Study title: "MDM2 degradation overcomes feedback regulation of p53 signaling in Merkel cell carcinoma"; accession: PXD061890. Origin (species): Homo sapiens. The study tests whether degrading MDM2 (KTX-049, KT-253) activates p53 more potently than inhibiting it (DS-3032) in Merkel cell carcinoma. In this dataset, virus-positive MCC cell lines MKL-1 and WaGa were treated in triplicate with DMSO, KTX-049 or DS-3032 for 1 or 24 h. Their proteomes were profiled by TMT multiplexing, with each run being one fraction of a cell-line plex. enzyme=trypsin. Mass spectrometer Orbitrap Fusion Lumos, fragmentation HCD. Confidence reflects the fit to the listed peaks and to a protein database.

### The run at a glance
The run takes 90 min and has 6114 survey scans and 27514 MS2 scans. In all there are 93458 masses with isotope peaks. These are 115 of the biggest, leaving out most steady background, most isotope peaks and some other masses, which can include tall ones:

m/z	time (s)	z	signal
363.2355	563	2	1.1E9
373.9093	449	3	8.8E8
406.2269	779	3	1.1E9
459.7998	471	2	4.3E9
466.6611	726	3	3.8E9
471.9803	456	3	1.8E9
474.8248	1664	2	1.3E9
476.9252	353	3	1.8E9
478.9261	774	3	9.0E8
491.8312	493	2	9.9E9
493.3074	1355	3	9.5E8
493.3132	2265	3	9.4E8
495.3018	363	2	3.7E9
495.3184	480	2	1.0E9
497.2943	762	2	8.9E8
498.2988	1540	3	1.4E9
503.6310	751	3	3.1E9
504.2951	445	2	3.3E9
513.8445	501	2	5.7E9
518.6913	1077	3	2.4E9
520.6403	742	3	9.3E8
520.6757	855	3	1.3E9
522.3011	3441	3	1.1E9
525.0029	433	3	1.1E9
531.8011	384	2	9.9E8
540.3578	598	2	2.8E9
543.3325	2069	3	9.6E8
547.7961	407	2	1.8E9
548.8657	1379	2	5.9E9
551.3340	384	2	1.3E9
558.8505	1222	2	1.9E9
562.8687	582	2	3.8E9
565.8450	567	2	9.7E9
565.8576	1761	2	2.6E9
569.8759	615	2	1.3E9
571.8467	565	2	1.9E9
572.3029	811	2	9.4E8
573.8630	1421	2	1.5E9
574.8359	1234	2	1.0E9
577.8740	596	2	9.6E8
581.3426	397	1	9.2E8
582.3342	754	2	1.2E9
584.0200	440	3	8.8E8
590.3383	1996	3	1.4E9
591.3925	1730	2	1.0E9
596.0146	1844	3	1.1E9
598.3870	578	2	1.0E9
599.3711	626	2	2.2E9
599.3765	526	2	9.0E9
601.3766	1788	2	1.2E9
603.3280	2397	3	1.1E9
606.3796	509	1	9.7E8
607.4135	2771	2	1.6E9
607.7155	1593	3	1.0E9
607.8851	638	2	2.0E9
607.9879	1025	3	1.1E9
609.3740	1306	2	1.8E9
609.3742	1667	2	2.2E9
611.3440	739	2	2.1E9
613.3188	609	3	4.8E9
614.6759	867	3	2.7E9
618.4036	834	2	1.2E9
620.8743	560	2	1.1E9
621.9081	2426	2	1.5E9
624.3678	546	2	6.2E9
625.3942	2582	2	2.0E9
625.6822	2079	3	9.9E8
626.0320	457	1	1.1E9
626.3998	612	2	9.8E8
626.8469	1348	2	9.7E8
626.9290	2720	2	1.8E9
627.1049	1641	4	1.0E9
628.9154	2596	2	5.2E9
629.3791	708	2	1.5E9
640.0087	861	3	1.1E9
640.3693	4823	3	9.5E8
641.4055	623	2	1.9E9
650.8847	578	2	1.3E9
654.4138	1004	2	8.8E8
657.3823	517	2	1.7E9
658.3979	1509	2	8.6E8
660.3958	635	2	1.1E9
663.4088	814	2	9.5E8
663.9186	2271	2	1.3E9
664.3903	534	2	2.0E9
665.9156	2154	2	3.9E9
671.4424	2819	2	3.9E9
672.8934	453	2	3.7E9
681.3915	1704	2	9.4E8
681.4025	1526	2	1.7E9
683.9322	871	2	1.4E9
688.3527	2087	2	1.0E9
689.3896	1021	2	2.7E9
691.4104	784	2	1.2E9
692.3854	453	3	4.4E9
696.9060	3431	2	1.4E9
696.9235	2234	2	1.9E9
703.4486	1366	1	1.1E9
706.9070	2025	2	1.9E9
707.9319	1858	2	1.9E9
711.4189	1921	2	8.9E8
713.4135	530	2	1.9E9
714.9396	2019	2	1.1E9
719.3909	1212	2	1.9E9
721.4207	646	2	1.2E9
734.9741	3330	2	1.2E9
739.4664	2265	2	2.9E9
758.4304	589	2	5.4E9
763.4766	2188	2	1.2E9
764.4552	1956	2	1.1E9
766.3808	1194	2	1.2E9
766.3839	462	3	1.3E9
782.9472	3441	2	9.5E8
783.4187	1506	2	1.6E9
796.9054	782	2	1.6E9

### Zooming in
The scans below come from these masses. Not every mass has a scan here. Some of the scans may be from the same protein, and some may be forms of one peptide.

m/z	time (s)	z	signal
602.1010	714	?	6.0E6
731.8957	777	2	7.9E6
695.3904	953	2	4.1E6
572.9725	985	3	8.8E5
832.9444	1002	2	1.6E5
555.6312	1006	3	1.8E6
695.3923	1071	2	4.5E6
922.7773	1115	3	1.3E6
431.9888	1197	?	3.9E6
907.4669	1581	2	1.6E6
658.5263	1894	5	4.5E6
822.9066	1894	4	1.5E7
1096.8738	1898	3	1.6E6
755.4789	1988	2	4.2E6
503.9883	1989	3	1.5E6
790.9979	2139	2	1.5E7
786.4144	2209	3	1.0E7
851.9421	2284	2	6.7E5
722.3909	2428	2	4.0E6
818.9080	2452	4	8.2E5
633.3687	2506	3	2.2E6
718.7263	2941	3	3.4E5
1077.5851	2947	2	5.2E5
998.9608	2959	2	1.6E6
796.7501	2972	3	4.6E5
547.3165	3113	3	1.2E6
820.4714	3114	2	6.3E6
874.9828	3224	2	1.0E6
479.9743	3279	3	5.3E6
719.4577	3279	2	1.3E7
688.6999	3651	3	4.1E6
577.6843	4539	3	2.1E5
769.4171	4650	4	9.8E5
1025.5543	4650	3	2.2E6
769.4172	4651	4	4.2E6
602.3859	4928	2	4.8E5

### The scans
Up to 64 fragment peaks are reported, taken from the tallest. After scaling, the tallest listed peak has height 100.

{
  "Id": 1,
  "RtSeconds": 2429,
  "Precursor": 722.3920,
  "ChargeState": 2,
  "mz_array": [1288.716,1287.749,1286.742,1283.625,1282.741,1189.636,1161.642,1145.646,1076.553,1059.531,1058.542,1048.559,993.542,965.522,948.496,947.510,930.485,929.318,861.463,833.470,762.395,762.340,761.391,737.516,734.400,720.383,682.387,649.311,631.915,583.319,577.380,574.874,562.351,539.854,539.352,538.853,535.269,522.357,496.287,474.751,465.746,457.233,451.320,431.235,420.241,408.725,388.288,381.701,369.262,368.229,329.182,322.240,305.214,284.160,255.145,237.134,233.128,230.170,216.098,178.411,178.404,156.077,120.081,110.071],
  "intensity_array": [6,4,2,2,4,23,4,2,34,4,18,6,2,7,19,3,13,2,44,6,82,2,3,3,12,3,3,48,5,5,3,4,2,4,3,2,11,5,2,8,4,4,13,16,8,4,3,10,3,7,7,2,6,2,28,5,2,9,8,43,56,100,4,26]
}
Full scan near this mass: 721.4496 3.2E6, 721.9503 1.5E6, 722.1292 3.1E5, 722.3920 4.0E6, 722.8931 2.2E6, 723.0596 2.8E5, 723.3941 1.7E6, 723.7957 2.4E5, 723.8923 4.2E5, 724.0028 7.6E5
What each peak is: y1 = 156.077 | b4 = 762.395 | b3 = 649.311 | b5 = 861.463 | b7 = 1076.553 | y2 = 255.145 | imm(H) = 110.071 | b8 = 1189.636 | b6 = 948.496 | b7-18 = 1058.542 | b6-18 = 930.485 | a4 = 734.400 | b2 = 535.269 | b1 = 420.241 | int SQ = 216.098 | y3 = 368.229 | int SQL = 329.182 | whole tag = 305.214 | b9 = 1288.716 | a5 = 833.470 | a7 = 1048.559 | y5 = 583.319 | y2-18 = 237.134 | b7-17 = 1059.531 | a8 = 1161.642 | y6 = 682.387 | y4 = 496.287
Ranking: {"[TMTpro]-DDNLVSQLVH": "very high, 99%"}
Source protein: Nipped-B-like protein (NIPBL, Q6KC79)

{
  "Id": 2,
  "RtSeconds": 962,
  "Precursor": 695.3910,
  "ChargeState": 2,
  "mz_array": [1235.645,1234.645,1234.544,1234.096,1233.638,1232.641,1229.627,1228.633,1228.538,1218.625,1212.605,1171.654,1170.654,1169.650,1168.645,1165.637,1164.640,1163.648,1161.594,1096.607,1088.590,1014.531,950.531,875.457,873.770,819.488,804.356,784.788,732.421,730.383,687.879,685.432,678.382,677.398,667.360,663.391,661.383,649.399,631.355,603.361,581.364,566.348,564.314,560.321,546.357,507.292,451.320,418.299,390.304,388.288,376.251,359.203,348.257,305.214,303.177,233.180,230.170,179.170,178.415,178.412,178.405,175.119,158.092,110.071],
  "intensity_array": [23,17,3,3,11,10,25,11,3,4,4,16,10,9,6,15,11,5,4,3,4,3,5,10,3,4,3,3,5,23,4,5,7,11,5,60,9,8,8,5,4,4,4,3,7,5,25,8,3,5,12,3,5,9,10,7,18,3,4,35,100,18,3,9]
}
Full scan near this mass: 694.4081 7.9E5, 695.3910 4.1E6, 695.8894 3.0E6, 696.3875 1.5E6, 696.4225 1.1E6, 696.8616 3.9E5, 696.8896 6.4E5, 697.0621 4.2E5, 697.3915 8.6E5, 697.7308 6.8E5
What each peak is: precursor-64(2+) = 663.391 | y1 = 451.320 | b1 = 376.251 | b4 = 677.398 | b6-64 = 875.457 | whole tag = 305.214 | a4 = 649.399 | b2 = 507.292 | y6-64 = 950.531 | a1 = 348.257 | y5-64 = 819.488 | b3 = 564.314 | y2 = 566.348 | y6 = 1014.531
Ranking: {"[TMTpro]-AMGIM[Oxidation]DK[TMTpro]": "high, 90%"}
Source protein: Nipped-B-like protein (NIPBL, Q6KC79)

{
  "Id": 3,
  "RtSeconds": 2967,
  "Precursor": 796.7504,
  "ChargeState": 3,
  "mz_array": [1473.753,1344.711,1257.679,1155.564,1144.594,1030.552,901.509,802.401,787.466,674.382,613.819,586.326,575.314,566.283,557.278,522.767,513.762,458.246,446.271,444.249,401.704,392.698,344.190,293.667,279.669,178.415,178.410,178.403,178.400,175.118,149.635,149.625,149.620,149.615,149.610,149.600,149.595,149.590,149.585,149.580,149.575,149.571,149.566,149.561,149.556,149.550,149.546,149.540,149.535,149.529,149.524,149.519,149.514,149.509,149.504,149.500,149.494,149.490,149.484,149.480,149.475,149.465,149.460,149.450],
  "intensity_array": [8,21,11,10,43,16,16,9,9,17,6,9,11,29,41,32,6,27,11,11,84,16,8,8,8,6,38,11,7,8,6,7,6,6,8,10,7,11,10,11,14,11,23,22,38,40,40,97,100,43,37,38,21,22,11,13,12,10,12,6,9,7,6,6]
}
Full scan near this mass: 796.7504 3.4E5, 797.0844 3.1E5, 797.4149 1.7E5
What each peak is: b5(2+) = 401.704 | y10 = 1144.594 | b8-18(2+) = 557.278 | b7(2+) = 522.767 | b8(2+) = 566.283 | b6(2+) = 458.246 | y12 = 1344.711 | y6 = 674.382 | b5-18(2+) = 392.698 | y8 = 901.509 | y9 = 1030.552 | y11 = 1257.679 | y5 = 575.314 | y4 = 446.271 | b5 = 802.401 | y7 = 787.466 | b3 = 586.326 | b3(2+) = 293.667 | y13 = 1473.753 | y1 = 175.118 | b4(2+) = 344.190 | b9-18(2+) = 613.819 | b7-18(2+) = 513.762
Ranking: {"[TMTpro]-GSHTDLESINENLVESALR": "very high, 99%"}
Source protein: Serine/threonine-protein kinase Nek3 (NEK3, P51956)

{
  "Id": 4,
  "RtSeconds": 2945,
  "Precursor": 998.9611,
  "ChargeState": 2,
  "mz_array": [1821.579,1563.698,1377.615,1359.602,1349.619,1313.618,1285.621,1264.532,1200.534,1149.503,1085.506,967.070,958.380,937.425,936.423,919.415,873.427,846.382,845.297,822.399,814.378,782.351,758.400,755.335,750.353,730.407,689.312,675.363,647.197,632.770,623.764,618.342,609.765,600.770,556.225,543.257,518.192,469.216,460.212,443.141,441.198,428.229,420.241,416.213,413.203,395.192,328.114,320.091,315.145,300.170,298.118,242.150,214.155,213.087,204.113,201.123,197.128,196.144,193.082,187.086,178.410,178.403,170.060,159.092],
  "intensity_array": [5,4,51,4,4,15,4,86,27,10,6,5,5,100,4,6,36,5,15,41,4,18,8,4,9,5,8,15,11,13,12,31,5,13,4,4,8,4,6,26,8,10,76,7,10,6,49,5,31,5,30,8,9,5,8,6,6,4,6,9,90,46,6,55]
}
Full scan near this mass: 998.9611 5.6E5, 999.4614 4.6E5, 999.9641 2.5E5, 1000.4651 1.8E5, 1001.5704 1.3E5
What each peak is: b6 = 937.425 | b9 = 1264.532 | b1 = 420.241 | imm(W) = 159.092 | b10 = 1377.615 | int DPD = 328.114 | b5 = 822.399 | b6-64 = 873.427 | int WQ = 315.145 | b3 = 618.342 | b9-64 = 1200.534 | int DPDD = 443.141 | b4 = 675.363 | b10-64 = 1313.618 | int IWQ = 428.229 | b8 = 1149.503 | int QL-28 = 214.155 | int PDDI = 441.198 | int QL = 242.150 | b5-64 = 758.400 | int PTGM[Oxidation]D = 518.192 | y4-18 = 416.213 | b8-64 = 1085.506 | int LS = 201.123 | b6-18 = 919.415 | y2 = 193.082 | int GM[Oxidation]D = 320.091 | int DP = 213.087 | int IW = 300.170 | b11 = 1563.698 | int PDDIWQ = 755.335 | a10 = 1349.619 | b10-18 = 1359.602 | int DIWQ = 543.257
Ranking: {"[TMTpro]-DPTGM[Oxidation]DPDDIWQLSS": "very high, 99%"}
Source protein: Signal peptidase complex subunit 2 (SPCS2, Q15005)

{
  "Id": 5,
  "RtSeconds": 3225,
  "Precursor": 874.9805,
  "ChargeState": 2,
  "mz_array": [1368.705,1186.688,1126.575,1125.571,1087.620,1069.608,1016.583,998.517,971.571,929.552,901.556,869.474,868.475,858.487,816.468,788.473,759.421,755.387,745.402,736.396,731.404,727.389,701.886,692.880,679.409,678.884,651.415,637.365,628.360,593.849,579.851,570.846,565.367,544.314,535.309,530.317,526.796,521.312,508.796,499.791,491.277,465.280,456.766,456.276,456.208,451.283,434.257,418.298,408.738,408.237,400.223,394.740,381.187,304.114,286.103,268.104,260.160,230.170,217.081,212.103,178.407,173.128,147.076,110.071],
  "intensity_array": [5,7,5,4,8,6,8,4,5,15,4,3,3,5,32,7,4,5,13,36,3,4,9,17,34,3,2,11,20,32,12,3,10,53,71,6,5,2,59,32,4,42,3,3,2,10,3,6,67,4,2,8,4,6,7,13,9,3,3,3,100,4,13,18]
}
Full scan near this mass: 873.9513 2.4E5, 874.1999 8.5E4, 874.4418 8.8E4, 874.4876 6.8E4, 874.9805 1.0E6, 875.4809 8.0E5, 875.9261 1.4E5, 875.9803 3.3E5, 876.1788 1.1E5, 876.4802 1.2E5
What each peak is: b7-18(2+) = 535.309 | b6(2+) = 508.796 | b7(2+) = 544.314 | b11-18(2+) = 736.396 | b3 = 679.409 | b6-18(2+) = 499.791 | b8(2+) = 593.849 | b4 = 816.468 | b9-18(2+) = 628.360 | imm(H) = 110.071 | b10-18(2+) = 692.880 | b5 = 929.552 | y1 = 147.076 | b11(2+) = 745.402 | b9(2+) = 637.365 | b2 = 565.367 | b10(2+) = 701.886 | y2 = 260.160 | b7 = 1087.620 | b6 = 1016.583 | int SES-18 = 286.103 | a4 = 788.473 | b8 = 1186.688 | b7-18 = 1069.608 | b1 = 418.298 | int SES = 304.114 | a5 = 901.556 | int SE = 217.081 | a3 = 651.415
Ranking: {"[TMTpro]-LFNHLSAVSESIQ": "very high, 99%"}
Source protein: Adenylyl cyclase-associated protein 1 (CAP1, Q01518)

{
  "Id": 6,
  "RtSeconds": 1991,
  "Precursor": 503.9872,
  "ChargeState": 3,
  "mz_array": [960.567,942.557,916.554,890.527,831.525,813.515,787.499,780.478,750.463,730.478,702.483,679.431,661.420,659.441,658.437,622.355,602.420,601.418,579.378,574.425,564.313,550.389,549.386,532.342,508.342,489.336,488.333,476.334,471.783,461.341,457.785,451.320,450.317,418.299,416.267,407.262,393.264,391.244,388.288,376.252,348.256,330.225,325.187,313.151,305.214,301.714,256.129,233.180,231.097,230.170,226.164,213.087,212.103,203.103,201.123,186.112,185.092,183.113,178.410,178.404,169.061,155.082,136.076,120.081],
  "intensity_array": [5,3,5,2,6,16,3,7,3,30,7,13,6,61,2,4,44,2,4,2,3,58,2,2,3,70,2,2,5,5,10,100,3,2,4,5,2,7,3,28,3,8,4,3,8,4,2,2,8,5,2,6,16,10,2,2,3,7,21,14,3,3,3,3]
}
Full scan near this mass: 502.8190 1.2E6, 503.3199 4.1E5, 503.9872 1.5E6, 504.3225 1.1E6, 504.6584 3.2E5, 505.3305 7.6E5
What each peak is: y1 = 451.320 | b2 = 489.336 | b4 = 659.441 | y2 = 550.389 | b3 = 602.420 | b5 = 730.478 | b1 = 376.252 | b6-18 = 813.515 | y3 = 679.431 | int TE-28 = 203.103 | int TE = 231.097 | whole tag = 305.214 | y4 = 780.478 | a5 = 702.483 | int TE-18 = 213.087 | b6 = 831.525 | y3-18 = 661.420 | b7 = 960.567 | a2 = 461.341 | b7-18 = 942.557 | a1 = 348.256 | y6-18 = 890.527 | y1(2+) = 226.164 | a3 = 574.425
Ranking: {"[TMTpro]-AILGATEVK[TMTpro]": "very high, 99%"}
Source protein: Plasma alpha-L-fucosidase (FUCA2, Q9BTY2)

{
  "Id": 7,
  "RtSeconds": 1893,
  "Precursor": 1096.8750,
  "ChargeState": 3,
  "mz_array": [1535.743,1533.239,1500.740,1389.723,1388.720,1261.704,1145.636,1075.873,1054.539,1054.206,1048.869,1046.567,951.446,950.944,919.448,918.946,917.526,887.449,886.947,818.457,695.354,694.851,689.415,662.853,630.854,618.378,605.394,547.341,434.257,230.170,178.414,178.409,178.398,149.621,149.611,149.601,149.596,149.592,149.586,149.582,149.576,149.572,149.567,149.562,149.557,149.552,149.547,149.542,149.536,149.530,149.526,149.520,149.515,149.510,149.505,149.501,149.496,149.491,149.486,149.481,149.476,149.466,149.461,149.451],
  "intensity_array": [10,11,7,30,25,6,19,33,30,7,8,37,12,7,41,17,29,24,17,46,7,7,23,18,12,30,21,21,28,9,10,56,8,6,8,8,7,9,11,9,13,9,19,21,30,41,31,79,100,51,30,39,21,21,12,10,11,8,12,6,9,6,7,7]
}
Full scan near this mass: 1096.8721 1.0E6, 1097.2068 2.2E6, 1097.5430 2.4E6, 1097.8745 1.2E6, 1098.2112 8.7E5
What each peak is: b5 = 818.457 | b7 = 1046.567 | b3 = 618.378 | b10 M+1 = 1389.723 | b6 = 917.526 | b1 = 434.257 | b10 = 1388.720 | b4 = 689.415 | b2 = 547.341 | y3 = 605.394 | b8 = 1145.636 | y9-64(2+) = 662.853 | y14-64(2+) = 918.946 | y14(2+) M+1 = 951.446 | y14(2+) = 950.944 | y9(2+) M+1 = 695.354 | y9(2+) = 694.851
Ranking: {"[TMTpro]-ELAAEVEVQDGPNEDGEM[Oxidation]FM[Oxidation]RPGK[TMTpro]": "high, 90%"}
Source protein: Cytochrome c1, heme protein, mitochondrial (CYC1, P08574)

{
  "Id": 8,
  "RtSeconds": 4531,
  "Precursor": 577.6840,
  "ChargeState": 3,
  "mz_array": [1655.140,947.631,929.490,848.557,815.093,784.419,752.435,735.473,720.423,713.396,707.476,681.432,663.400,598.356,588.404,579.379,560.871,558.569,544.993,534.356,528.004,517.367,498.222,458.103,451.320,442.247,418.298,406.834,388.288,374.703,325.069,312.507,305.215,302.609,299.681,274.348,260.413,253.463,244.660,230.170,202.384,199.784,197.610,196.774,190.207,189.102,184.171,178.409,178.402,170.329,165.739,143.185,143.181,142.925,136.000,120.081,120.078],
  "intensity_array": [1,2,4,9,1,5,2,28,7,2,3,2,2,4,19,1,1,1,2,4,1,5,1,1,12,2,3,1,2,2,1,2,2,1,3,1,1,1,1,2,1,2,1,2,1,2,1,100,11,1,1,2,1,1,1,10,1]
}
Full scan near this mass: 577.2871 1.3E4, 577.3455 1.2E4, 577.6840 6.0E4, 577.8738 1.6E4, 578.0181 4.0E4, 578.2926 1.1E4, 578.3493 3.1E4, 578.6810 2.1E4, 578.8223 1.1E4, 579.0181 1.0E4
What each peak is: b4 = 735.473 | b3 = 588.404 | y1 = 451.320 | imm(F) = 120.081 | b5 = 848.557 | y4-64 = 720.423 | y4 = 784.419 | b2 = 517.367 | y2 = 598.356 | y2-64 = 534.356 | y2(2+) = 299.681 | b1 = 418.298 | a4 = 707.476 | y5(2+) = 442.247 | b6 = 947.631 | y3-64 = 663.400 | whole tag = 305.215
Ranking: {"[TMTpro]-LVAFIVGEM[Oxidation]K[TMTpro]": "very high, 99%"}
Source protein: Leucyl-cystinyl aminopeptidase (LNPEP, Q9UIQ6)

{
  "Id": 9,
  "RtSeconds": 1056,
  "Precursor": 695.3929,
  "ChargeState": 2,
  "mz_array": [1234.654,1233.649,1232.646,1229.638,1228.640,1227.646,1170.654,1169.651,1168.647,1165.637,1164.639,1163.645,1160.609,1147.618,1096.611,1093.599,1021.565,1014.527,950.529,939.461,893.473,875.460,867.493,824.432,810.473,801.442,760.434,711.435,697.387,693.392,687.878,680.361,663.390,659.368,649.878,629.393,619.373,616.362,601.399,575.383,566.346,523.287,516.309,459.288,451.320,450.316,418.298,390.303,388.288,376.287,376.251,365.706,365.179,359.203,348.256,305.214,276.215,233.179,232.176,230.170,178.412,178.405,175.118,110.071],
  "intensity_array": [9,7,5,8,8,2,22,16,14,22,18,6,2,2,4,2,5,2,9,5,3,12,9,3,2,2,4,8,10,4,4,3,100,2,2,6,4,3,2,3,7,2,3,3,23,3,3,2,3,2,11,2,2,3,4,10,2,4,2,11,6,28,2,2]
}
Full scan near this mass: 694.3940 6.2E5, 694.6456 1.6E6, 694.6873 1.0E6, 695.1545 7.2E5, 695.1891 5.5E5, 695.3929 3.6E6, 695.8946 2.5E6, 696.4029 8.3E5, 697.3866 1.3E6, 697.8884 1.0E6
The same precursor as scan 2, but 2 min later. A modification may sit on another residue here, which would move the fragments between the two sites. Shared peaks include scan 2's b1, y1, y2 and y6.
What each peak is: precursor-64(2+) = 663.390 | y1 = 451.320 | b6-64 = 875.460 | b1 = 376.251 | y3 = 697.387 | whole tag = 305.214 | y6-64 = 950.529 | y5 = 867.493 | y2 = 566.346 | b4-64 = 629.393 | b6 = 939.461 | a1 = 348.256 | b5-64 = 760.434 | b4 = 693.392 | b2-64 = 459.288 | b3-64 = 516.309 | b5 = 824.432 | y3-17 = 680.361 | b2 = 523.287 | y4 = 810.473 | y6 = 1014.527
Ranking: {"[TMTpro]-AM[Oxidation]GIMDK[TMTpro]": "very high, 99%"}
Source protein: Nipped-B-like protein (NIPBL, Q6KC79)

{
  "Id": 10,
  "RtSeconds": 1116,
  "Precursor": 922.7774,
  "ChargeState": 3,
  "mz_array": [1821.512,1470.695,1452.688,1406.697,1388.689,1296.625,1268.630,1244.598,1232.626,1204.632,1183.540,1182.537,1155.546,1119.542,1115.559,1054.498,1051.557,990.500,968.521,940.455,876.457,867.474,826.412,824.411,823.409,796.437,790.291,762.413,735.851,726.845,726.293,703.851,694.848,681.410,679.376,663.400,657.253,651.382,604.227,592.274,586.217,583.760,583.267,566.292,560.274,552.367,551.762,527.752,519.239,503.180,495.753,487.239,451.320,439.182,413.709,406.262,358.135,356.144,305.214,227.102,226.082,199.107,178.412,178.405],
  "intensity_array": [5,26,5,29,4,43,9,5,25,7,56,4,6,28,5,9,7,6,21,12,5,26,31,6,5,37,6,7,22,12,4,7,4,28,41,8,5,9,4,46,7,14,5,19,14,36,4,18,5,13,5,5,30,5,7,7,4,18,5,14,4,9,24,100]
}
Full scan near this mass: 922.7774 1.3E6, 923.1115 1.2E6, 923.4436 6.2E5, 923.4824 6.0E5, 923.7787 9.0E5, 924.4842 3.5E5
What each peak is: b7 = 1183.540 | b8 = 1296.625 | b3 = 679.376 | y4 = 796.437 | y2 = 552.367 | b4 = 826.412 | y1 = 451.320 | y10-64 = 1406.697 | b7-64 = 1119.542 | y3 = 681.410 | y5 = 867.474 | y10 = 1470.695 | b8-64 = 1232.626 | y10(2+) = 735.851 | y6 = 968.521 | b2 = 566.292 | int PEE = 356.144 | int PE = 227.102 | int PEEM[Oxidation] = 503.180 | y10-18(2+) = 726.845 | b5 = 940.455 | a8 = 1268.630 | int PE-28 = 199.107 | a3 = 651.382 | b6 = 1054.498 | y3-18 = 663.400 | y10-64(2+) = 703.851 | b1 = 406.262 | y7-64 = 1051.557 | b4-64 = 762.413 | a7 = 1155.546 | b6-64 = 990.500 | y7 = 1115.559 | y10-18 = 1452.688 | y8 = 1244.598 | whole tag = 305.214 | b5-64 = 876.457 | int PEEM[Oxidation]T = 604.227 | int NNE = 358.135
Ranking: {"[TMTpro]-TC[Carbamidomethyl]IM[Oxidation]NNEIPEEM[Oxidation]TADETK[TMTpro]": "very high, 99%"}
Source protein: F-box only protein 38 (FBXO38, Q6PIJ6)

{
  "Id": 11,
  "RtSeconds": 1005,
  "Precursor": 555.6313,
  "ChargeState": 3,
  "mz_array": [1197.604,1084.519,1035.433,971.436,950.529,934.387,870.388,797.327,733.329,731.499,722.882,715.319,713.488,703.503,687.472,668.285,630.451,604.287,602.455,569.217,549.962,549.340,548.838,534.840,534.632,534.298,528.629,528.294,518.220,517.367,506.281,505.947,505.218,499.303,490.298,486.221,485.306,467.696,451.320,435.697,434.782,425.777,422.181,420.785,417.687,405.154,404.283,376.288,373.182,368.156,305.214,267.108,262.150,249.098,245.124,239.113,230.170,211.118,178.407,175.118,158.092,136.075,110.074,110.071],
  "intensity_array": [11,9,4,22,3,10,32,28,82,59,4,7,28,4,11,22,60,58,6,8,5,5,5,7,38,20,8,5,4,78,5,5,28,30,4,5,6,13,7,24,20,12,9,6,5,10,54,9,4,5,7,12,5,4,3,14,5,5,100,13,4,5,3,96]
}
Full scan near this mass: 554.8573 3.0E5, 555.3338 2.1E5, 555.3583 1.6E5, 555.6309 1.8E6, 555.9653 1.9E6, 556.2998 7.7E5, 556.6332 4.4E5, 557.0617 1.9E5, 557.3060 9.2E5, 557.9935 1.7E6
What each peak is: imm(H) = 110.071 | y6-64 = 733.329 | b2 = 517.367 | b3 = 630.451 | b4 = 731.499 | y5-64 = 604.287 | b1 = 404.283 | precursor-64(3+) M+1 = 534.632 | y7-64 = 870.388 | b6(2+) = 499.303 | y4-64 = 505.218 | y6 = 797.327 | b4-18 = 713.488 | y7-64(2+) = 435.697 | y8-64 = 971.436 | y5 = 668.285 | b5(2+) = 434.782 | precursor-64(3+) = 534.298 | int TH = 239.113 | y1 = 175.118 | y7(2+) = 467.696 | int HE = 267.108 | b5-18(2+) = 425.777 | y10-64 = 1197.604 | y3-17 = 405.154 | y7 = 934.387 | a1 = 376.288 | y9-64 = 1084.519 | y3 = 422.181 | y4 = 569.217 | whole tag = 305.214 | a3 = 602.455 | int THE = 368.156 | b7(2+) M+1 = 549.340 | int TH-28 = 211.118 | y2 = 262.150 | b7(2+) = 548.838 | y8-64(2+) = 486.221 | y8 = 1035.433 | int HE-18 = 249.098 | y1-17 = 158.092 | a4 = 703.503 | b6-18(2+) = 490.298 | y8(2+) = 518.220 | y2-17 = 245.124
Ranking: {"[TMTpro]-VLLTHEVM[Oxidation]C[Carbamidomethyl]SR": "very high, 99%"}
Source protein: Transcription factor COE2 (EBF2, Q9HAK2)

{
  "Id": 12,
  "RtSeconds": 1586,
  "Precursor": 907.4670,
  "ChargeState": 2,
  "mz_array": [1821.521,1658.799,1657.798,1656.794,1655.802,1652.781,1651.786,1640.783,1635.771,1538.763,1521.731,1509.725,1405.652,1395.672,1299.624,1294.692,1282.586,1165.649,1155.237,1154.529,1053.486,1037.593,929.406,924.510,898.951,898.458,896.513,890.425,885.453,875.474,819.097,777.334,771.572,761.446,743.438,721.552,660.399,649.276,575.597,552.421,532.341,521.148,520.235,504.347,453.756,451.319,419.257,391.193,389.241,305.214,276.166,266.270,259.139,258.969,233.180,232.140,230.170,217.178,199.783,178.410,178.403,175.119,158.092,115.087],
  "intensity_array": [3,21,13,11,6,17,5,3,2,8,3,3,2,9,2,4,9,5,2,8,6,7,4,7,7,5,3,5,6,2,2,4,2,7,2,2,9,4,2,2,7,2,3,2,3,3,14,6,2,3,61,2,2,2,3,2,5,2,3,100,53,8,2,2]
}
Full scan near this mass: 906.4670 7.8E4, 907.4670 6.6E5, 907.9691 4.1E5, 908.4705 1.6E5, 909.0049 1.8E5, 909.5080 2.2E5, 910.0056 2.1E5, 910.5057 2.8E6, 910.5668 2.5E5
What each peak is: y2 = 276.166 | b1 = 419.257 | y11 = 1395.672 | b3 = 660.399 | y10 = 1282.586 | y9 = 1154.529 | y1 = 175.119 | b10 = 1538.763 | b5 = 924.510 | b4 = 761.446 | b2 = 532.341 | b6 = 1037.593 | precursor-17(2+) = 898.951 | y3 = 391.193 | y8 = 1053.486 | precursor-18(2+) = 898.458 | y7 = 890.425 | b7 = 1165.649 | b8 = 1294.692 | y6 = 777.334 | y5 = 649.276 | a5 = 896.513 | y4 = 520.235 | whole tag = 305.214 | b10-17 = 1521.731 | b4-18 = 743.438 | y2-17 = 259.139 | y1-17 = 158.092 | a2 = 504.347
Ranking: {"[TMTpro]-NLQTYLQEEDTR": "very high, 99%"}
Source protein: Nipped-B-like protein (NIPBL, Q6KC79)

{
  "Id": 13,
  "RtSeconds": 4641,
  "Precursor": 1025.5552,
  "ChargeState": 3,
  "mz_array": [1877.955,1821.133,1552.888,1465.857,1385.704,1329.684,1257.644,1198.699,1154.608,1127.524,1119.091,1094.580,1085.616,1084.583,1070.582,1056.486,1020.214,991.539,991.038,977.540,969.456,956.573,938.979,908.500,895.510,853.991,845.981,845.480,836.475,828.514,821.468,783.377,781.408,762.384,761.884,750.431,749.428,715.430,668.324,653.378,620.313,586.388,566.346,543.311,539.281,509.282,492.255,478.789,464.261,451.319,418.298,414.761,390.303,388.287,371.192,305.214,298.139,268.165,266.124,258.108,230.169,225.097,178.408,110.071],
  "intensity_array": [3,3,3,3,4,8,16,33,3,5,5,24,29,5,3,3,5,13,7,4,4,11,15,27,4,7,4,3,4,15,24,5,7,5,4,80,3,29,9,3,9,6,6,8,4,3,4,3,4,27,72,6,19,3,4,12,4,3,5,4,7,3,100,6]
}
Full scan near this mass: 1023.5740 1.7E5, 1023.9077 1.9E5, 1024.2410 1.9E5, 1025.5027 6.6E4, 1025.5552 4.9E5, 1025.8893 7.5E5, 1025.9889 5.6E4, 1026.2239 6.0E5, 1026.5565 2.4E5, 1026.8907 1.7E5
What each peak is: y4 = 750.431 | b1 = 418.298 | b8 = 1198.699 | b4 = 715.430 | b7 = 1085.616 | y6 = 908.500 | y1 = 451.319 | y5 = 821.468 | y7 = 1094.580 | a1 = 390.303 | y8 = 1257.644 | b5 = 828.514 | y14(2+) = 938.979 | b15(2+) M+1 = 991.539 | whole tag = 305.214 | b6 = 956.573 | int PAELQE = 668.324 | y8-18(2+) = 620.313 | b15(2+) = 991.038 | imm(H) = 110.071 | y2 = 566.346 | b3 = 586.388 | b17-17(2+) = 1119.091 | y10(2+) M+1 = 762.384 | int HQ = 266.124 | y7-17(2+) = 539.281 | y9 = 1385.704 | int PGLSH = 492.255 | int PAE = 298.139 | b13(2+) M+1 = 845.981 | y10(2+) = 761.884 | int ELQ = 371.192 | b13-18(2+) = 836.475 | int QE = 258.108 | b18-17(2+) = 1154.608 | int SH = 225.097 | y3 = 653.378 | b13(2+) = 845.480 | int LPG = 268.165 | b11 = 1465.857 | b12 = 1552.888
Ranking: {"[TMTpro]-LPAELQELPGLSHQYWSAPSDK[TMTpro]": "very high, 99%"}
Source protein: DNA repair nuclease/redox regulator APEX1 (APEX1, P27695)

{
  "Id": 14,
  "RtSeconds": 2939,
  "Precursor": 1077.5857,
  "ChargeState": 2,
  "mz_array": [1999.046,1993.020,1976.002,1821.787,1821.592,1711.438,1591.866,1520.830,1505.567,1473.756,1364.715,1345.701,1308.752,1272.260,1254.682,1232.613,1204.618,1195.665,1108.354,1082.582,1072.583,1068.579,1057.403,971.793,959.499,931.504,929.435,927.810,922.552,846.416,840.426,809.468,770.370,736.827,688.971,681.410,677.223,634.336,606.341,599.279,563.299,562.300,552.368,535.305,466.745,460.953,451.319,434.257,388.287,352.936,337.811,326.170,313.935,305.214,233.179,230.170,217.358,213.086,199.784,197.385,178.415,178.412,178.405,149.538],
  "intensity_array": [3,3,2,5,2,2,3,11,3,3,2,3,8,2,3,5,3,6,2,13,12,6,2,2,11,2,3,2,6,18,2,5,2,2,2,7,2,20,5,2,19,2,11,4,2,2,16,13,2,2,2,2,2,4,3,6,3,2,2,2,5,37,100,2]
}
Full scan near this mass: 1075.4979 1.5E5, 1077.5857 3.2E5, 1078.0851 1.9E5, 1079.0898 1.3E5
What each peak is: b3 = 634.336 | b2 = 563.299 | b5 = 846.416 | y1 = 451.319 | y6 = 1082.582 | b1 = 434.257 | b7 = 1072.583 | y2 = 552.368 | y10 = 1520.830 | b6 = 959.499 | y8 = 1308.752 | y3 = 681.410 | precursor-18(2+) = 1068.579 | y5 = 922.552 | y7 = 1195.665 | a3 = 606.341 | y4 = 809.468 | b8 = 1232.613 | a2 = 535.305 | whole tag = 305.214 | b10 = 1473.756 | y11 = 1591.866 | a8 = 1204.618 | b9 = 1345.701 | int PDI = 326.170 | a6 = 931.504 | int PD = 213.086
Ranking: {"[TMTpro]-EEAPDILC[Carbamidomethyl]LQETK[TMTpro]": "very high, 99%"}
Source protein: DNA repair nuclease/redox regulator APEX1 (APEX1, P27695)

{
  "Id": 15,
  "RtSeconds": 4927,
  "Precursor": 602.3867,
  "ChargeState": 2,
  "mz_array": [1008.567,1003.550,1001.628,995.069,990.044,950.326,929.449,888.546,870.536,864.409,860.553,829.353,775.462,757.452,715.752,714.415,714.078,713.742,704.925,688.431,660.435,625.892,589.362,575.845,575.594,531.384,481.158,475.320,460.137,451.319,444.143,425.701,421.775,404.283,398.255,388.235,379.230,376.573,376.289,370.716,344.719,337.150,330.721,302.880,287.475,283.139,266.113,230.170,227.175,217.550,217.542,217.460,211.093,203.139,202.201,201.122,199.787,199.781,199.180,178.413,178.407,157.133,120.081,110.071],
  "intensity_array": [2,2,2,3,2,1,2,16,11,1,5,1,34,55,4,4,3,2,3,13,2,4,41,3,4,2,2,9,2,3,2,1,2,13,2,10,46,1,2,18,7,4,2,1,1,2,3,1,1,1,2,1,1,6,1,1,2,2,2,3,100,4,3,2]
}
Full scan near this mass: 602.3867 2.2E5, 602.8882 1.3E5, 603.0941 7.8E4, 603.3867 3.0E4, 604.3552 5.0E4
What each peak is: b5-18 = 757.452 | b3 = 589.362 | b5 = 775.462 | b6 = 888.546 | b1 = 404.283 | b4 = 688.431 | b6-18 = 870.536 | b2 = 475.320 | y2 = 203.139 | a6 = 860.553 | a4 = 660.435 | a1 = 376.289 | b7 = 1001.628 | int LL-28 = 199.180 | int SL = 201.122 | int LL = 227.175
Ranking: {"[TMTpro]-VANVSLLAL": "very high, 99%"}
Source protein: Small ribosomal subunit protein uS12 (RPS23, P62266)

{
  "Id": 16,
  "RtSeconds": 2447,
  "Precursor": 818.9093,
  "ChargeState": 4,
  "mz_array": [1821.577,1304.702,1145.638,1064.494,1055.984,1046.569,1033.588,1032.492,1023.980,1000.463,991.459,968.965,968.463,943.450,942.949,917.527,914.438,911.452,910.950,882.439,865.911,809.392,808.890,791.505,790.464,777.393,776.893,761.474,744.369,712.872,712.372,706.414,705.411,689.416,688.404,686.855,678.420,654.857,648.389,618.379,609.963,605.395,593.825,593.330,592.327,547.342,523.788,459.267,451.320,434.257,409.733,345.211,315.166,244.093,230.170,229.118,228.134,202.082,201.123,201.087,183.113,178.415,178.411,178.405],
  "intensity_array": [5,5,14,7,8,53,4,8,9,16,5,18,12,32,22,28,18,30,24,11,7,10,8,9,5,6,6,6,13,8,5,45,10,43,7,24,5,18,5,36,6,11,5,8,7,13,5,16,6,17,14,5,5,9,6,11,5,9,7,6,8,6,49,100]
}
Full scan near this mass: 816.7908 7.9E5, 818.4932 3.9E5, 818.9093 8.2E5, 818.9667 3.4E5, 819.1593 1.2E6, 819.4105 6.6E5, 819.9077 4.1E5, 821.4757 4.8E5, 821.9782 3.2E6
Against scan 7, this peptide measures about 16.00 Da lighter. The peaks in common include scan 7's b1, b2, b3, b4, b6, b7, b8 and y3. Shifted by that mass, divided by the ion's charge: that scan's y9(2+) to 686.855, y14(2+) to 942.949.
What each peak is: b7 = 1046.569 | b4 = 689.416 | b3 = 618.379 | y14(2+) M+1 = 943.450 | y14-64(2+) M+1 = 911.452 | b6 = 917.527 | y9(2+) = 686.855 | y14-64(2+) = 910.950 | y14(2+) = 942.949 | y13(2+) = 914.438 | y9-64(2+) = 654.857 | y15-64(2+) M+1 = 968.965 | b1 = 434.257 | y15(2+) = 1000.463 | b8 = 1145.638 | b2 = 547.342 | y10(2+) = 744.369 | y15-64(2+) = 968.463 | y3 = 605.395 | y13-64(2+) = 882.439 | y11(2+) M+1 = 809.392 | y11(2+) = 808.890 | y16-64(2+) = 1032.492 | y16-17(2+) = 1055.984 | y10-64(2+) M+1 = 712.872 | y12(2+) = 865.911 | y16(2+) = 1064.494 | y11-64(2+) M+1 = 777.393 | y13(3+) = 609.963 | y11-64(2+) = 776.893 | y1 = 451.320 | y7(2+) = 593.825 | y10-64(2+) = 712.372 | y15-18(2+) = 991.459
Ranking: {"[TMTpro]-ELAAEVEVQDGPNEDGEMFM[Oxidation]RPGK[TMTpro]": "low, 60%", "[TMTpro]-ELAAEVEVQDGPNEDGEM[Oxidation]FMRPGK[TMTpro]": "very low, 35%"}
Positional isomers that this scan does not fully resolve.
Source protein: Cytochrome c1, heme protein, mitochondrial (CYC1, P08574)

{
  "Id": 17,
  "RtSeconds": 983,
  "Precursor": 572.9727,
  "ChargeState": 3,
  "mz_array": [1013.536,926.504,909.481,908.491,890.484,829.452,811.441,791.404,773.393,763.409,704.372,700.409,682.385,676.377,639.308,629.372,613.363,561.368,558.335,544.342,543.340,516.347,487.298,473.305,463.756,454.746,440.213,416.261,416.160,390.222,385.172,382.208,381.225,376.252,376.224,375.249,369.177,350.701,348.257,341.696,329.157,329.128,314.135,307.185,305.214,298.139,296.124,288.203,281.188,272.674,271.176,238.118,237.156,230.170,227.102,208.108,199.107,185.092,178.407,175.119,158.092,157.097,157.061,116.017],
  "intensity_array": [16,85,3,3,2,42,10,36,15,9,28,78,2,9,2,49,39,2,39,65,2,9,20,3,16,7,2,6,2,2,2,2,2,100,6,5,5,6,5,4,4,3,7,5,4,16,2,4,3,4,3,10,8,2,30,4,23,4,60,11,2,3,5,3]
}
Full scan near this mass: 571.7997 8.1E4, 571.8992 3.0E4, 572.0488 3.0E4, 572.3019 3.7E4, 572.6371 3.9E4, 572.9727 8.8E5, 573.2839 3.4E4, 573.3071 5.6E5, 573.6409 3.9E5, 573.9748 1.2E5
What each peak is: b1 = 376.252 | y9 = 926.504 | y7 = 700.409 | b3 = 544.342 | y6 = 629.372 | y8 = 829.452 | y5 = 558.335 | b5 = 791.404 | int PE = 227.102 | b4 = 704.372 | int PE-28 = 199.107 | y4 = 487.298 | y10 = 1013.536 | int PEA = 298.139 | y9(2+) = 463.756 | b5-18 = 773.393 | y1 = 175.119 | y8-18 = 811.441 | a3 = 516.347 | a5 = 763.409 | a4 = 676.377 | y9-18(2+) = 454.746 | int SPE = 314.135 | y3 = 416.261 | a1 = 348.257 | int PEAA = 369.177 | y2 = 288.203 | int SP = 185.092 | whole tag = 305.214 | int SP-28 = 157.097 | y2-17 = 271.176 | b2 = 473.305 | y9-17 = 909.481 | y9-18 = 908.491 | int PAC[Carbamidomethyl] = 329.128 | int SPEA = 385.172 | y1-17 = 158.092 | int PEAAA = 440.213 | int SPE-18 = 296.124 | int PAC[Carbamidomethyl]S = 416.160
Ranking: {"[TMTpro]-APAC[Carbamidomethyl]SPEAAAAQLR": "very high, 99%"}
Source protein: F-BAR domain only protein 1 (FCHO1, O14526)

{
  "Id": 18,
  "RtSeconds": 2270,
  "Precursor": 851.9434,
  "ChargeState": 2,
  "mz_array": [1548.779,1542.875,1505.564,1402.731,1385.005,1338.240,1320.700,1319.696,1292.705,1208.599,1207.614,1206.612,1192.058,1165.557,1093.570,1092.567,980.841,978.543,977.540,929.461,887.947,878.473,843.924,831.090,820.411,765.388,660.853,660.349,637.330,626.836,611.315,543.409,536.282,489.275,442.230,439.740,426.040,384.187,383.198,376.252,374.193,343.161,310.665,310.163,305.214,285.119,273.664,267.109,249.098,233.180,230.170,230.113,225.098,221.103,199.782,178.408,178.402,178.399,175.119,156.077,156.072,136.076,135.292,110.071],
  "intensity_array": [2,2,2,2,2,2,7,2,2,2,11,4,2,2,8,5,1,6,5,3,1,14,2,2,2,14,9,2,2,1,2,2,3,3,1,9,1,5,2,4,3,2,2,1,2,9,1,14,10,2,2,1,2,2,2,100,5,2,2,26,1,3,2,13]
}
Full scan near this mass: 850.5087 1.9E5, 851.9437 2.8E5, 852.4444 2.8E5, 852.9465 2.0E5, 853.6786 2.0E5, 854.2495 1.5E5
What each peak is: y1 = 156.077 | y2-18 = 267.109 | b4 = 765.388 | b5 = 878.473 | imm(H) = 110.071 | y2 = 285.119 | b6 M+1 = 978.543 | b6 = 977.540 | b7 = 1092.567 | y3 = 384.187 | b1 = 376.252 | b8 = 1206.612 | b2 = 536.282 | y5 = 611.315 | b3 = 637.330 | whole tag = 305.214 | b9 = 1319.696 | int DNL = 343.161 | int LVDN = 442.230
Ranking: {"[TMTpro]-AC[Carbamidomethyl]TQLVDNLVEH": "very high, 99%"}
Source protein: Nipped-B-like protein (NIPBL, Q6KC79)

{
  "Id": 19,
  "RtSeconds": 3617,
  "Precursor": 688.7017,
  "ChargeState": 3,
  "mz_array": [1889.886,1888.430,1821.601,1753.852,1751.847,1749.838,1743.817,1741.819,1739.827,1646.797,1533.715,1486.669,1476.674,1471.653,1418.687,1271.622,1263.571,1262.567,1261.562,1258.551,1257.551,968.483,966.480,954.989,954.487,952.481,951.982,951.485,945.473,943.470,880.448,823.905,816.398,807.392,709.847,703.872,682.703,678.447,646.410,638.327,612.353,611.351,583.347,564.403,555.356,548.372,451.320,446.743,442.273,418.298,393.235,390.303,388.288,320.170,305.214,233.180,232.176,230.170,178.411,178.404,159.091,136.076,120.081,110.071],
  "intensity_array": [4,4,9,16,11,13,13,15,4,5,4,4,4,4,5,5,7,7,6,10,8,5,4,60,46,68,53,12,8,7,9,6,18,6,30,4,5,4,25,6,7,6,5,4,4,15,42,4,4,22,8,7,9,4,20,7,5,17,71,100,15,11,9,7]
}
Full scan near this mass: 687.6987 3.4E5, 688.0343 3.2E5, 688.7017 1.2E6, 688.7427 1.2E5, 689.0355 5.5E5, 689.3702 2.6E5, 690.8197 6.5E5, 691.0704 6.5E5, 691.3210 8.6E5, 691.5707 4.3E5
What each peak is: y1 = 451.320 | y8(2+) = 709.847 | b3 = 646.410 | b1 = 418.298 | whole tag = 305.214 | imm(Y) = 136.076 | imm(F) = 120.081 | a1 = 390.303 | y10(2+) = 823.905 | y7 = 1271.622 | precursor-18(3+) = 682.703 | y10 = 1646.797 | y8 = 1418.687 | y9 = 1533.715
Ranking: {"[TMTpro]-LLDFSYEQYQK[TMTpro], carrying a sodium ion in place of a proton (+21.982 Da) at an undetermined site": "high, 90%"}
Source protein: BOS complex subunit NCLN (NCLN, Q969V3)

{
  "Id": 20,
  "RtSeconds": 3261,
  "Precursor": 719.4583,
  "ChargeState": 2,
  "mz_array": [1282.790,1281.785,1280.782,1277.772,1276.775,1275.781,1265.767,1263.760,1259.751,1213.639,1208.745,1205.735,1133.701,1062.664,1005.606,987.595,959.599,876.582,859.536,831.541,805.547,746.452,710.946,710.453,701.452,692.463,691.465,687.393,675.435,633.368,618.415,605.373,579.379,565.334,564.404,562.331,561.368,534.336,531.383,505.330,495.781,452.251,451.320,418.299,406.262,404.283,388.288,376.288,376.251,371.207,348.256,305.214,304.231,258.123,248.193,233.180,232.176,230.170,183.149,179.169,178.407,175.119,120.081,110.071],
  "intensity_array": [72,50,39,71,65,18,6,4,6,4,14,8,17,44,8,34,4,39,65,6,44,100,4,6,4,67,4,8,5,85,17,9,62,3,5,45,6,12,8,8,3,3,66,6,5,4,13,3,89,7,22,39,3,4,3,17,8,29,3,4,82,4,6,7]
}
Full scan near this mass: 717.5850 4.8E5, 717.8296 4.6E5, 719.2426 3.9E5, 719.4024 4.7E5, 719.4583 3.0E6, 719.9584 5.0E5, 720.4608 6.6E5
What each peak is: b4 = 746.452 | b1 = 376.251 | b3 = 633.368 | y3 = 692.463 | y1 = 451.320 | b5 = 859.536 | y2 = 579.379 | b2 = 562.331 | y6 = 1062.664 | y4 = 805.547 | whole tag = 305.214 | y5 = 876.582 | b6 = 987.595 | a1 = 348.256 | a2 = 534.336 | a3 = 605.373 | int WAL = 371.207 | precursor-18(2+) = 710.453 | a5 = 831.541 | y2-18 = 561.368 | y3-17 = 675.435 | precursor-17(2+) = 710.946 | a6 = 959.599 | int WA = 258.123
Ranking: {"[TMTpro]-AWALLQK[TMTpro]": "very high, 99%"}
Source protein: Bifunctional coenzyme A synthase (COASY, Q13057)

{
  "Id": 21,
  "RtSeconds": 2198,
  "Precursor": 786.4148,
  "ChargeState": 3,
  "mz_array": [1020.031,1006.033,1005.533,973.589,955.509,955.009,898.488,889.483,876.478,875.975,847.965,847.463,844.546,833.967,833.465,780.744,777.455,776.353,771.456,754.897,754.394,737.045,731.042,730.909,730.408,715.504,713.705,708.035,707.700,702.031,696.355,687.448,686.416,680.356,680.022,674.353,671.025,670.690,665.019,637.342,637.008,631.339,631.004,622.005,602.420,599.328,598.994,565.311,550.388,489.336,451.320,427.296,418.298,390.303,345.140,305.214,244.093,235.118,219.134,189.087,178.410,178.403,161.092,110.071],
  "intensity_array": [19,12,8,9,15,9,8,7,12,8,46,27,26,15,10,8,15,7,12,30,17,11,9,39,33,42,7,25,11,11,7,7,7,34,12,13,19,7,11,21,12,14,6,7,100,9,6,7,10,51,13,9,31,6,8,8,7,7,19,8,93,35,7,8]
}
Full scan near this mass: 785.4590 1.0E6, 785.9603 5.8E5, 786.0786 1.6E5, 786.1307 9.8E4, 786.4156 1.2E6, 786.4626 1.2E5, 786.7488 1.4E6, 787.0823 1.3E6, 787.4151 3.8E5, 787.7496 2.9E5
What each peak is: b3 = 602.420 | b2 = 489.336 | b12(2+) M+1 = 847.965 | b4 = 715.504 | b10(2+) M+1 = 730.909 | b10(2+) = 730.408 | b1 = 418.298 | b12(2+) = 847.463 | b5 = 844.546 | y2 = 219.134 | b14(2+) M+1 = 955.509 | b6 = 973.589 | b14(2+) = 955.009 | int TNE = 345.140 | whole tag = 305.214 | imm(H) = 110.071 | precursor-17(3+) = 780.744 | a1 = 390.303
Ranking: {"[TMTpro]-IALLEEENSRPHTNETSL": "very high, 99%"}
Source protein: Colorectal mutant cancer protein (MCC, P23508)

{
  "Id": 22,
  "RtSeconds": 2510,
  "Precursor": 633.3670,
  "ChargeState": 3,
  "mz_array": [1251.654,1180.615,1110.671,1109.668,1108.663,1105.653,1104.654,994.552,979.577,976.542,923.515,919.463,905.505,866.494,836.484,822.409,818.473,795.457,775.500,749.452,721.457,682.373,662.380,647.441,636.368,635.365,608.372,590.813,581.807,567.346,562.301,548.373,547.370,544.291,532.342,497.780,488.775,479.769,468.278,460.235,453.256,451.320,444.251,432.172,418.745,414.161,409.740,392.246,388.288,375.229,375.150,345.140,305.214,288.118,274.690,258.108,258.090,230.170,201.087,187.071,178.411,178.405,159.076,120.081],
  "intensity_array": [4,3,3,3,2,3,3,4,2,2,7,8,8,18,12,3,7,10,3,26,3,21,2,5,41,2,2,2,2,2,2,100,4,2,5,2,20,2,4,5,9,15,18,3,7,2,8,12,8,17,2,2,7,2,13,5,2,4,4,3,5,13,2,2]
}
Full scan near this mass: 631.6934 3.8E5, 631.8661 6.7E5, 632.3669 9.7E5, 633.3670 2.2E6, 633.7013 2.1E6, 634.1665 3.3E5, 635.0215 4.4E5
What each peak is: y2 = 548.373 | b3 = 636.368 | b4 = 749.452 | y1 = 451.320 | y2(2+) = 274.690 | b1 = 392.246 | b5 = 836.484 | b6-18 = 905.505 | whole tag = 305.214 | b6 = 923.515 | b5-18 = 818.473 | int AEG = 258.108 | y3 = 647.441 | b7 = 994.552 | b10 = 1251.654 | int AE = 201.087 | b9 = 1180.615 | a4 = 721.457 | int EG = 187.071 | y5 = 775.500 | b7-18 = 976.542 | a3 = 608.372 | int SAE = 288.118 | int SA = 159.076 | int SAEG = 345.140 | imm(F) = 120.081 | int SSAE = 375.150
Ranking: {"[TMTpro]-SPFLSSAEGAVPK[TMTpro]": "very high, 99%"}
Source protein: Ankyrin repeat domain-containing protein 11 (ANKRD11, Q6UB99)

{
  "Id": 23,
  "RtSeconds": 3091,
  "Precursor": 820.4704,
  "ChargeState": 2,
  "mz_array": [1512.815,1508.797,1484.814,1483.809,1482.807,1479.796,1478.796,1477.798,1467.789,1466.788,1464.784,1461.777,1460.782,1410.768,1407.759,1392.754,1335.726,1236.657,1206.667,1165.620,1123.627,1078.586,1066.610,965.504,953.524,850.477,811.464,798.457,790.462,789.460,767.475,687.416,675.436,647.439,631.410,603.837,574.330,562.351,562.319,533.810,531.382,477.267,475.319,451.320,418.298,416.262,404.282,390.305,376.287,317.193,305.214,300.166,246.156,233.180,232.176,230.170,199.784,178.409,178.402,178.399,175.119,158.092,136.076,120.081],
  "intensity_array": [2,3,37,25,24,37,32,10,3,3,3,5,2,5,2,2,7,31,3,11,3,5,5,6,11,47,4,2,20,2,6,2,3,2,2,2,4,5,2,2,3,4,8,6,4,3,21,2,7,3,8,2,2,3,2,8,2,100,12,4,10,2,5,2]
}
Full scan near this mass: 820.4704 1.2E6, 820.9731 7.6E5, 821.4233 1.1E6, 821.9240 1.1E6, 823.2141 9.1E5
What each peak is: y8 = 850.477 | y12 = 1236.657 | b1 = 404.282 | b5 = 790.462 | b6 = 953.524 | y11 = 1165.620 | y1 = 175.119 | whole tag = 305.214 | b2 = 475.319 | a1 = 376.287 | y9 = 965.504 | b3 = 562.351 | y10 = 1078.586 | b7 = 1066.610 | imm(Y) = 136.076 | y6 = 574.330 | precursor-18(2+) = 811.464 | b9-18 = 1206.667 | y3 = 317.193 | b4 = 675.436 | b8 = 1123.627 | y4 = 416.262 | y3-17 = 300.166 | y7 = 687.416 | y1-17 = 158.092 | y2 = 246.156 | a4 = 647.439
Ranking: {"[TMTpro]-VASLDYLGTVAAR": "very high, 99%"}
Source protein: Nipped-B-like protein (NIPBL, Q6KC79)

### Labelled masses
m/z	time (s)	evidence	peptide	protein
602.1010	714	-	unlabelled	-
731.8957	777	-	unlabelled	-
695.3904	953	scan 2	[TMTpro]-AMGIM[Oxidation]DK[TMTpro]	NIPBL
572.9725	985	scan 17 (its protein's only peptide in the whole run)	[TMTpro]-APAC[Carbamidomethyl]SPEAAAAQLR	FCHO1 (rests on one peptide)
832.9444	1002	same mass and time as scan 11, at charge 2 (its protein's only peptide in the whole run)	[TMTpro]-VLLTHEVM[Oxidation]C[Carbamidomethyl]SR	EBF2 (rests on one peptide)
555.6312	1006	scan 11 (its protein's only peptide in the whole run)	[TMTpro]-VLLTHEVM[Oxidation]C[Carbamidomethyl]SR	EBF2 (rests on one peptide)
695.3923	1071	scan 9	[TMTpro]-AM[Oxidation]GIMDK[TMTpro]	NIPBL
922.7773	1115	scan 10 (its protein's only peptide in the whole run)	[TMTpro]-TC[Carbamidomethyl]IM[Oxidation]NNEIPEEM[Oxidation]TADETK[TMTpro]	FBXO38 (rests on one peptide)
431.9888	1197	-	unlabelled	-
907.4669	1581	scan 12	[TMTpro]-NLQTYLQEEDTR	NIPBL
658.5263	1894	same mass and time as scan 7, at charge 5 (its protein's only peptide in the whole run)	[TMTpro]-ELAAEVEVQDGPNEDGEM[Oxidation]FM[Oxidation]RPGK[TMTpro]	CYC1 (rests on one peptide)
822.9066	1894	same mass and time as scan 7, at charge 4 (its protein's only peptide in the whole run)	[TMTpro]-ELAAEVEVQDGPNEDGEM[Oxidation]FM[Oxidation]RPGK[TMTpro]	CYC1 (rests on one peptide)
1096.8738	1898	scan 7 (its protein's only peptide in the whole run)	[TMTpro]-ELAAEVEVQDGPNEDGEM[Oxidation]FM[Oxidation]RPGK[TMTpro]	CYC1 (rests on one peptide)
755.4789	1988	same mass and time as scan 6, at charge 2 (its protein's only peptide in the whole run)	[TMTpro]-AILGATEVK[TMTpro]	FUCA2 (rests on one peptide)
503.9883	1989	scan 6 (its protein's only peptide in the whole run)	[TMTpro]-AILGATEVK[TMTpro]	FUCA2 (rests on one peptide)
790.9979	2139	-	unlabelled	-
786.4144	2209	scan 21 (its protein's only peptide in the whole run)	[TMTpro]-IALLEEENSRPHTNETSL	MCC (rests on one peptide)
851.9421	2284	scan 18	[TMTpro]-AC[Carbamidomethyl]TQLVDNLVEH	NIPBL
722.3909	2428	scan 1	[TMTpro]-DDNLVSQLVH	NIPBL
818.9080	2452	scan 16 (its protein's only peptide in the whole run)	[TMTpro]-ELAAEVEVQDGPNEDGEMFM[Oxidation]RPGK[TMTpro] (site uncertain)	CYC1 (rests on one peptide)
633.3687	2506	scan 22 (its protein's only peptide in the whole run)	[TMTpro]-SPFLSSAEGAVPK[TMTpro]	ANKRD11 (rests on one peptide)
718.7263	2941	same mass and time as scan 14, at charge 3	[TMTpro]-EEAPDILC[Carbamidomethyl]LQETK[TMTpro]	APEX1
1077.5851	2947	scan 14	[TMTpro]-EEAPDILC[Carbamidomethyl]LQETK[TMTpro]	APEX1
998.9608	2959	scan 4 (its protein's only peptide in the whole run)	[TMTpro]-DPTGM[Oxidation]DPDDIWQLSS	SPCS2 (rests on one peptide)
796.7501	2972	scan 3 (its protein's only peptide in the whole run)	[TMTpro]-GSHTDLESINENLVESALR	NEK3 (rests on one peptide)
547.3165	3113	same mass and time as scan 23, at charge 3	[TMTpro]-VASLDYLGTVAAR	NIPBL
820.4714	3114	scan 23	[TMTpro]-VASLDYLGTVAAR	NIPBL
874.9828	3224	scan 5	[TMTpro]-LFNHLSAVSESIQ	CAP1
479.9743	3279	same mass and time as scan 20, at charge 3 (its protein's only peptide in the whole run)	[TMTpro]-AWALLQK[TMTpro]	COASY (rests on one peptide)
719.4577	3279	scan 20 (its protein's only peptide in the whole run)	[TMTpro]-AWALLQK[TMTpro]	COASY (rests on one peptide)
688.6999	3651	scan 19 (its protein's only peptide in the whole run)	[TMTpro]-LLDFSYEQYQK[TMTpro], carrying a sodium ion in place of a proton (+21.982 Da) at an undetermined site	NCLN (rests on one peptide)
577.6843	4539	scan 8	[TMTpro]-LVAFIVGEM[Oxidation]K[TMTpro]	LNPEP
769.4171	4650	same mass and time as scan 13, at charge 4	[TMTpro]-LPAELQELPGLSHQYWSAPSDK[TMTpro]	APEX1
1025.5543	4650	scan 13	[TMTpro]-LPAELQELPGLSHQYWSAPSDK[TMTpro]	APEX1
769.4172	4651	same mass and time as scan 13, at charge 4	[TMTpro]-LPAELQELPGLSHQYWSAPSDK[TMTpro]	APEX1
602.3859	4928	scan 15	[TMTpro]-VANVSLLAL	RPS23

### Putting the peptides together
- Scans 1, 2, 9, 12, 18 and 23: 5 peptides of Nipped-B-like protein (NIPBL, Q6KC79). These scans cover residues 58-67, 1250-1256, 1607-1619, 1970-1981 and 2236-2247 of its 2804 residues.
- Scans 13 and 14: 2 peptides of DNA repair nuclease/redox regulator APEX1 (APEX1, P27695). These scans cover residues 86-98 and 104-125 of its 318 residues.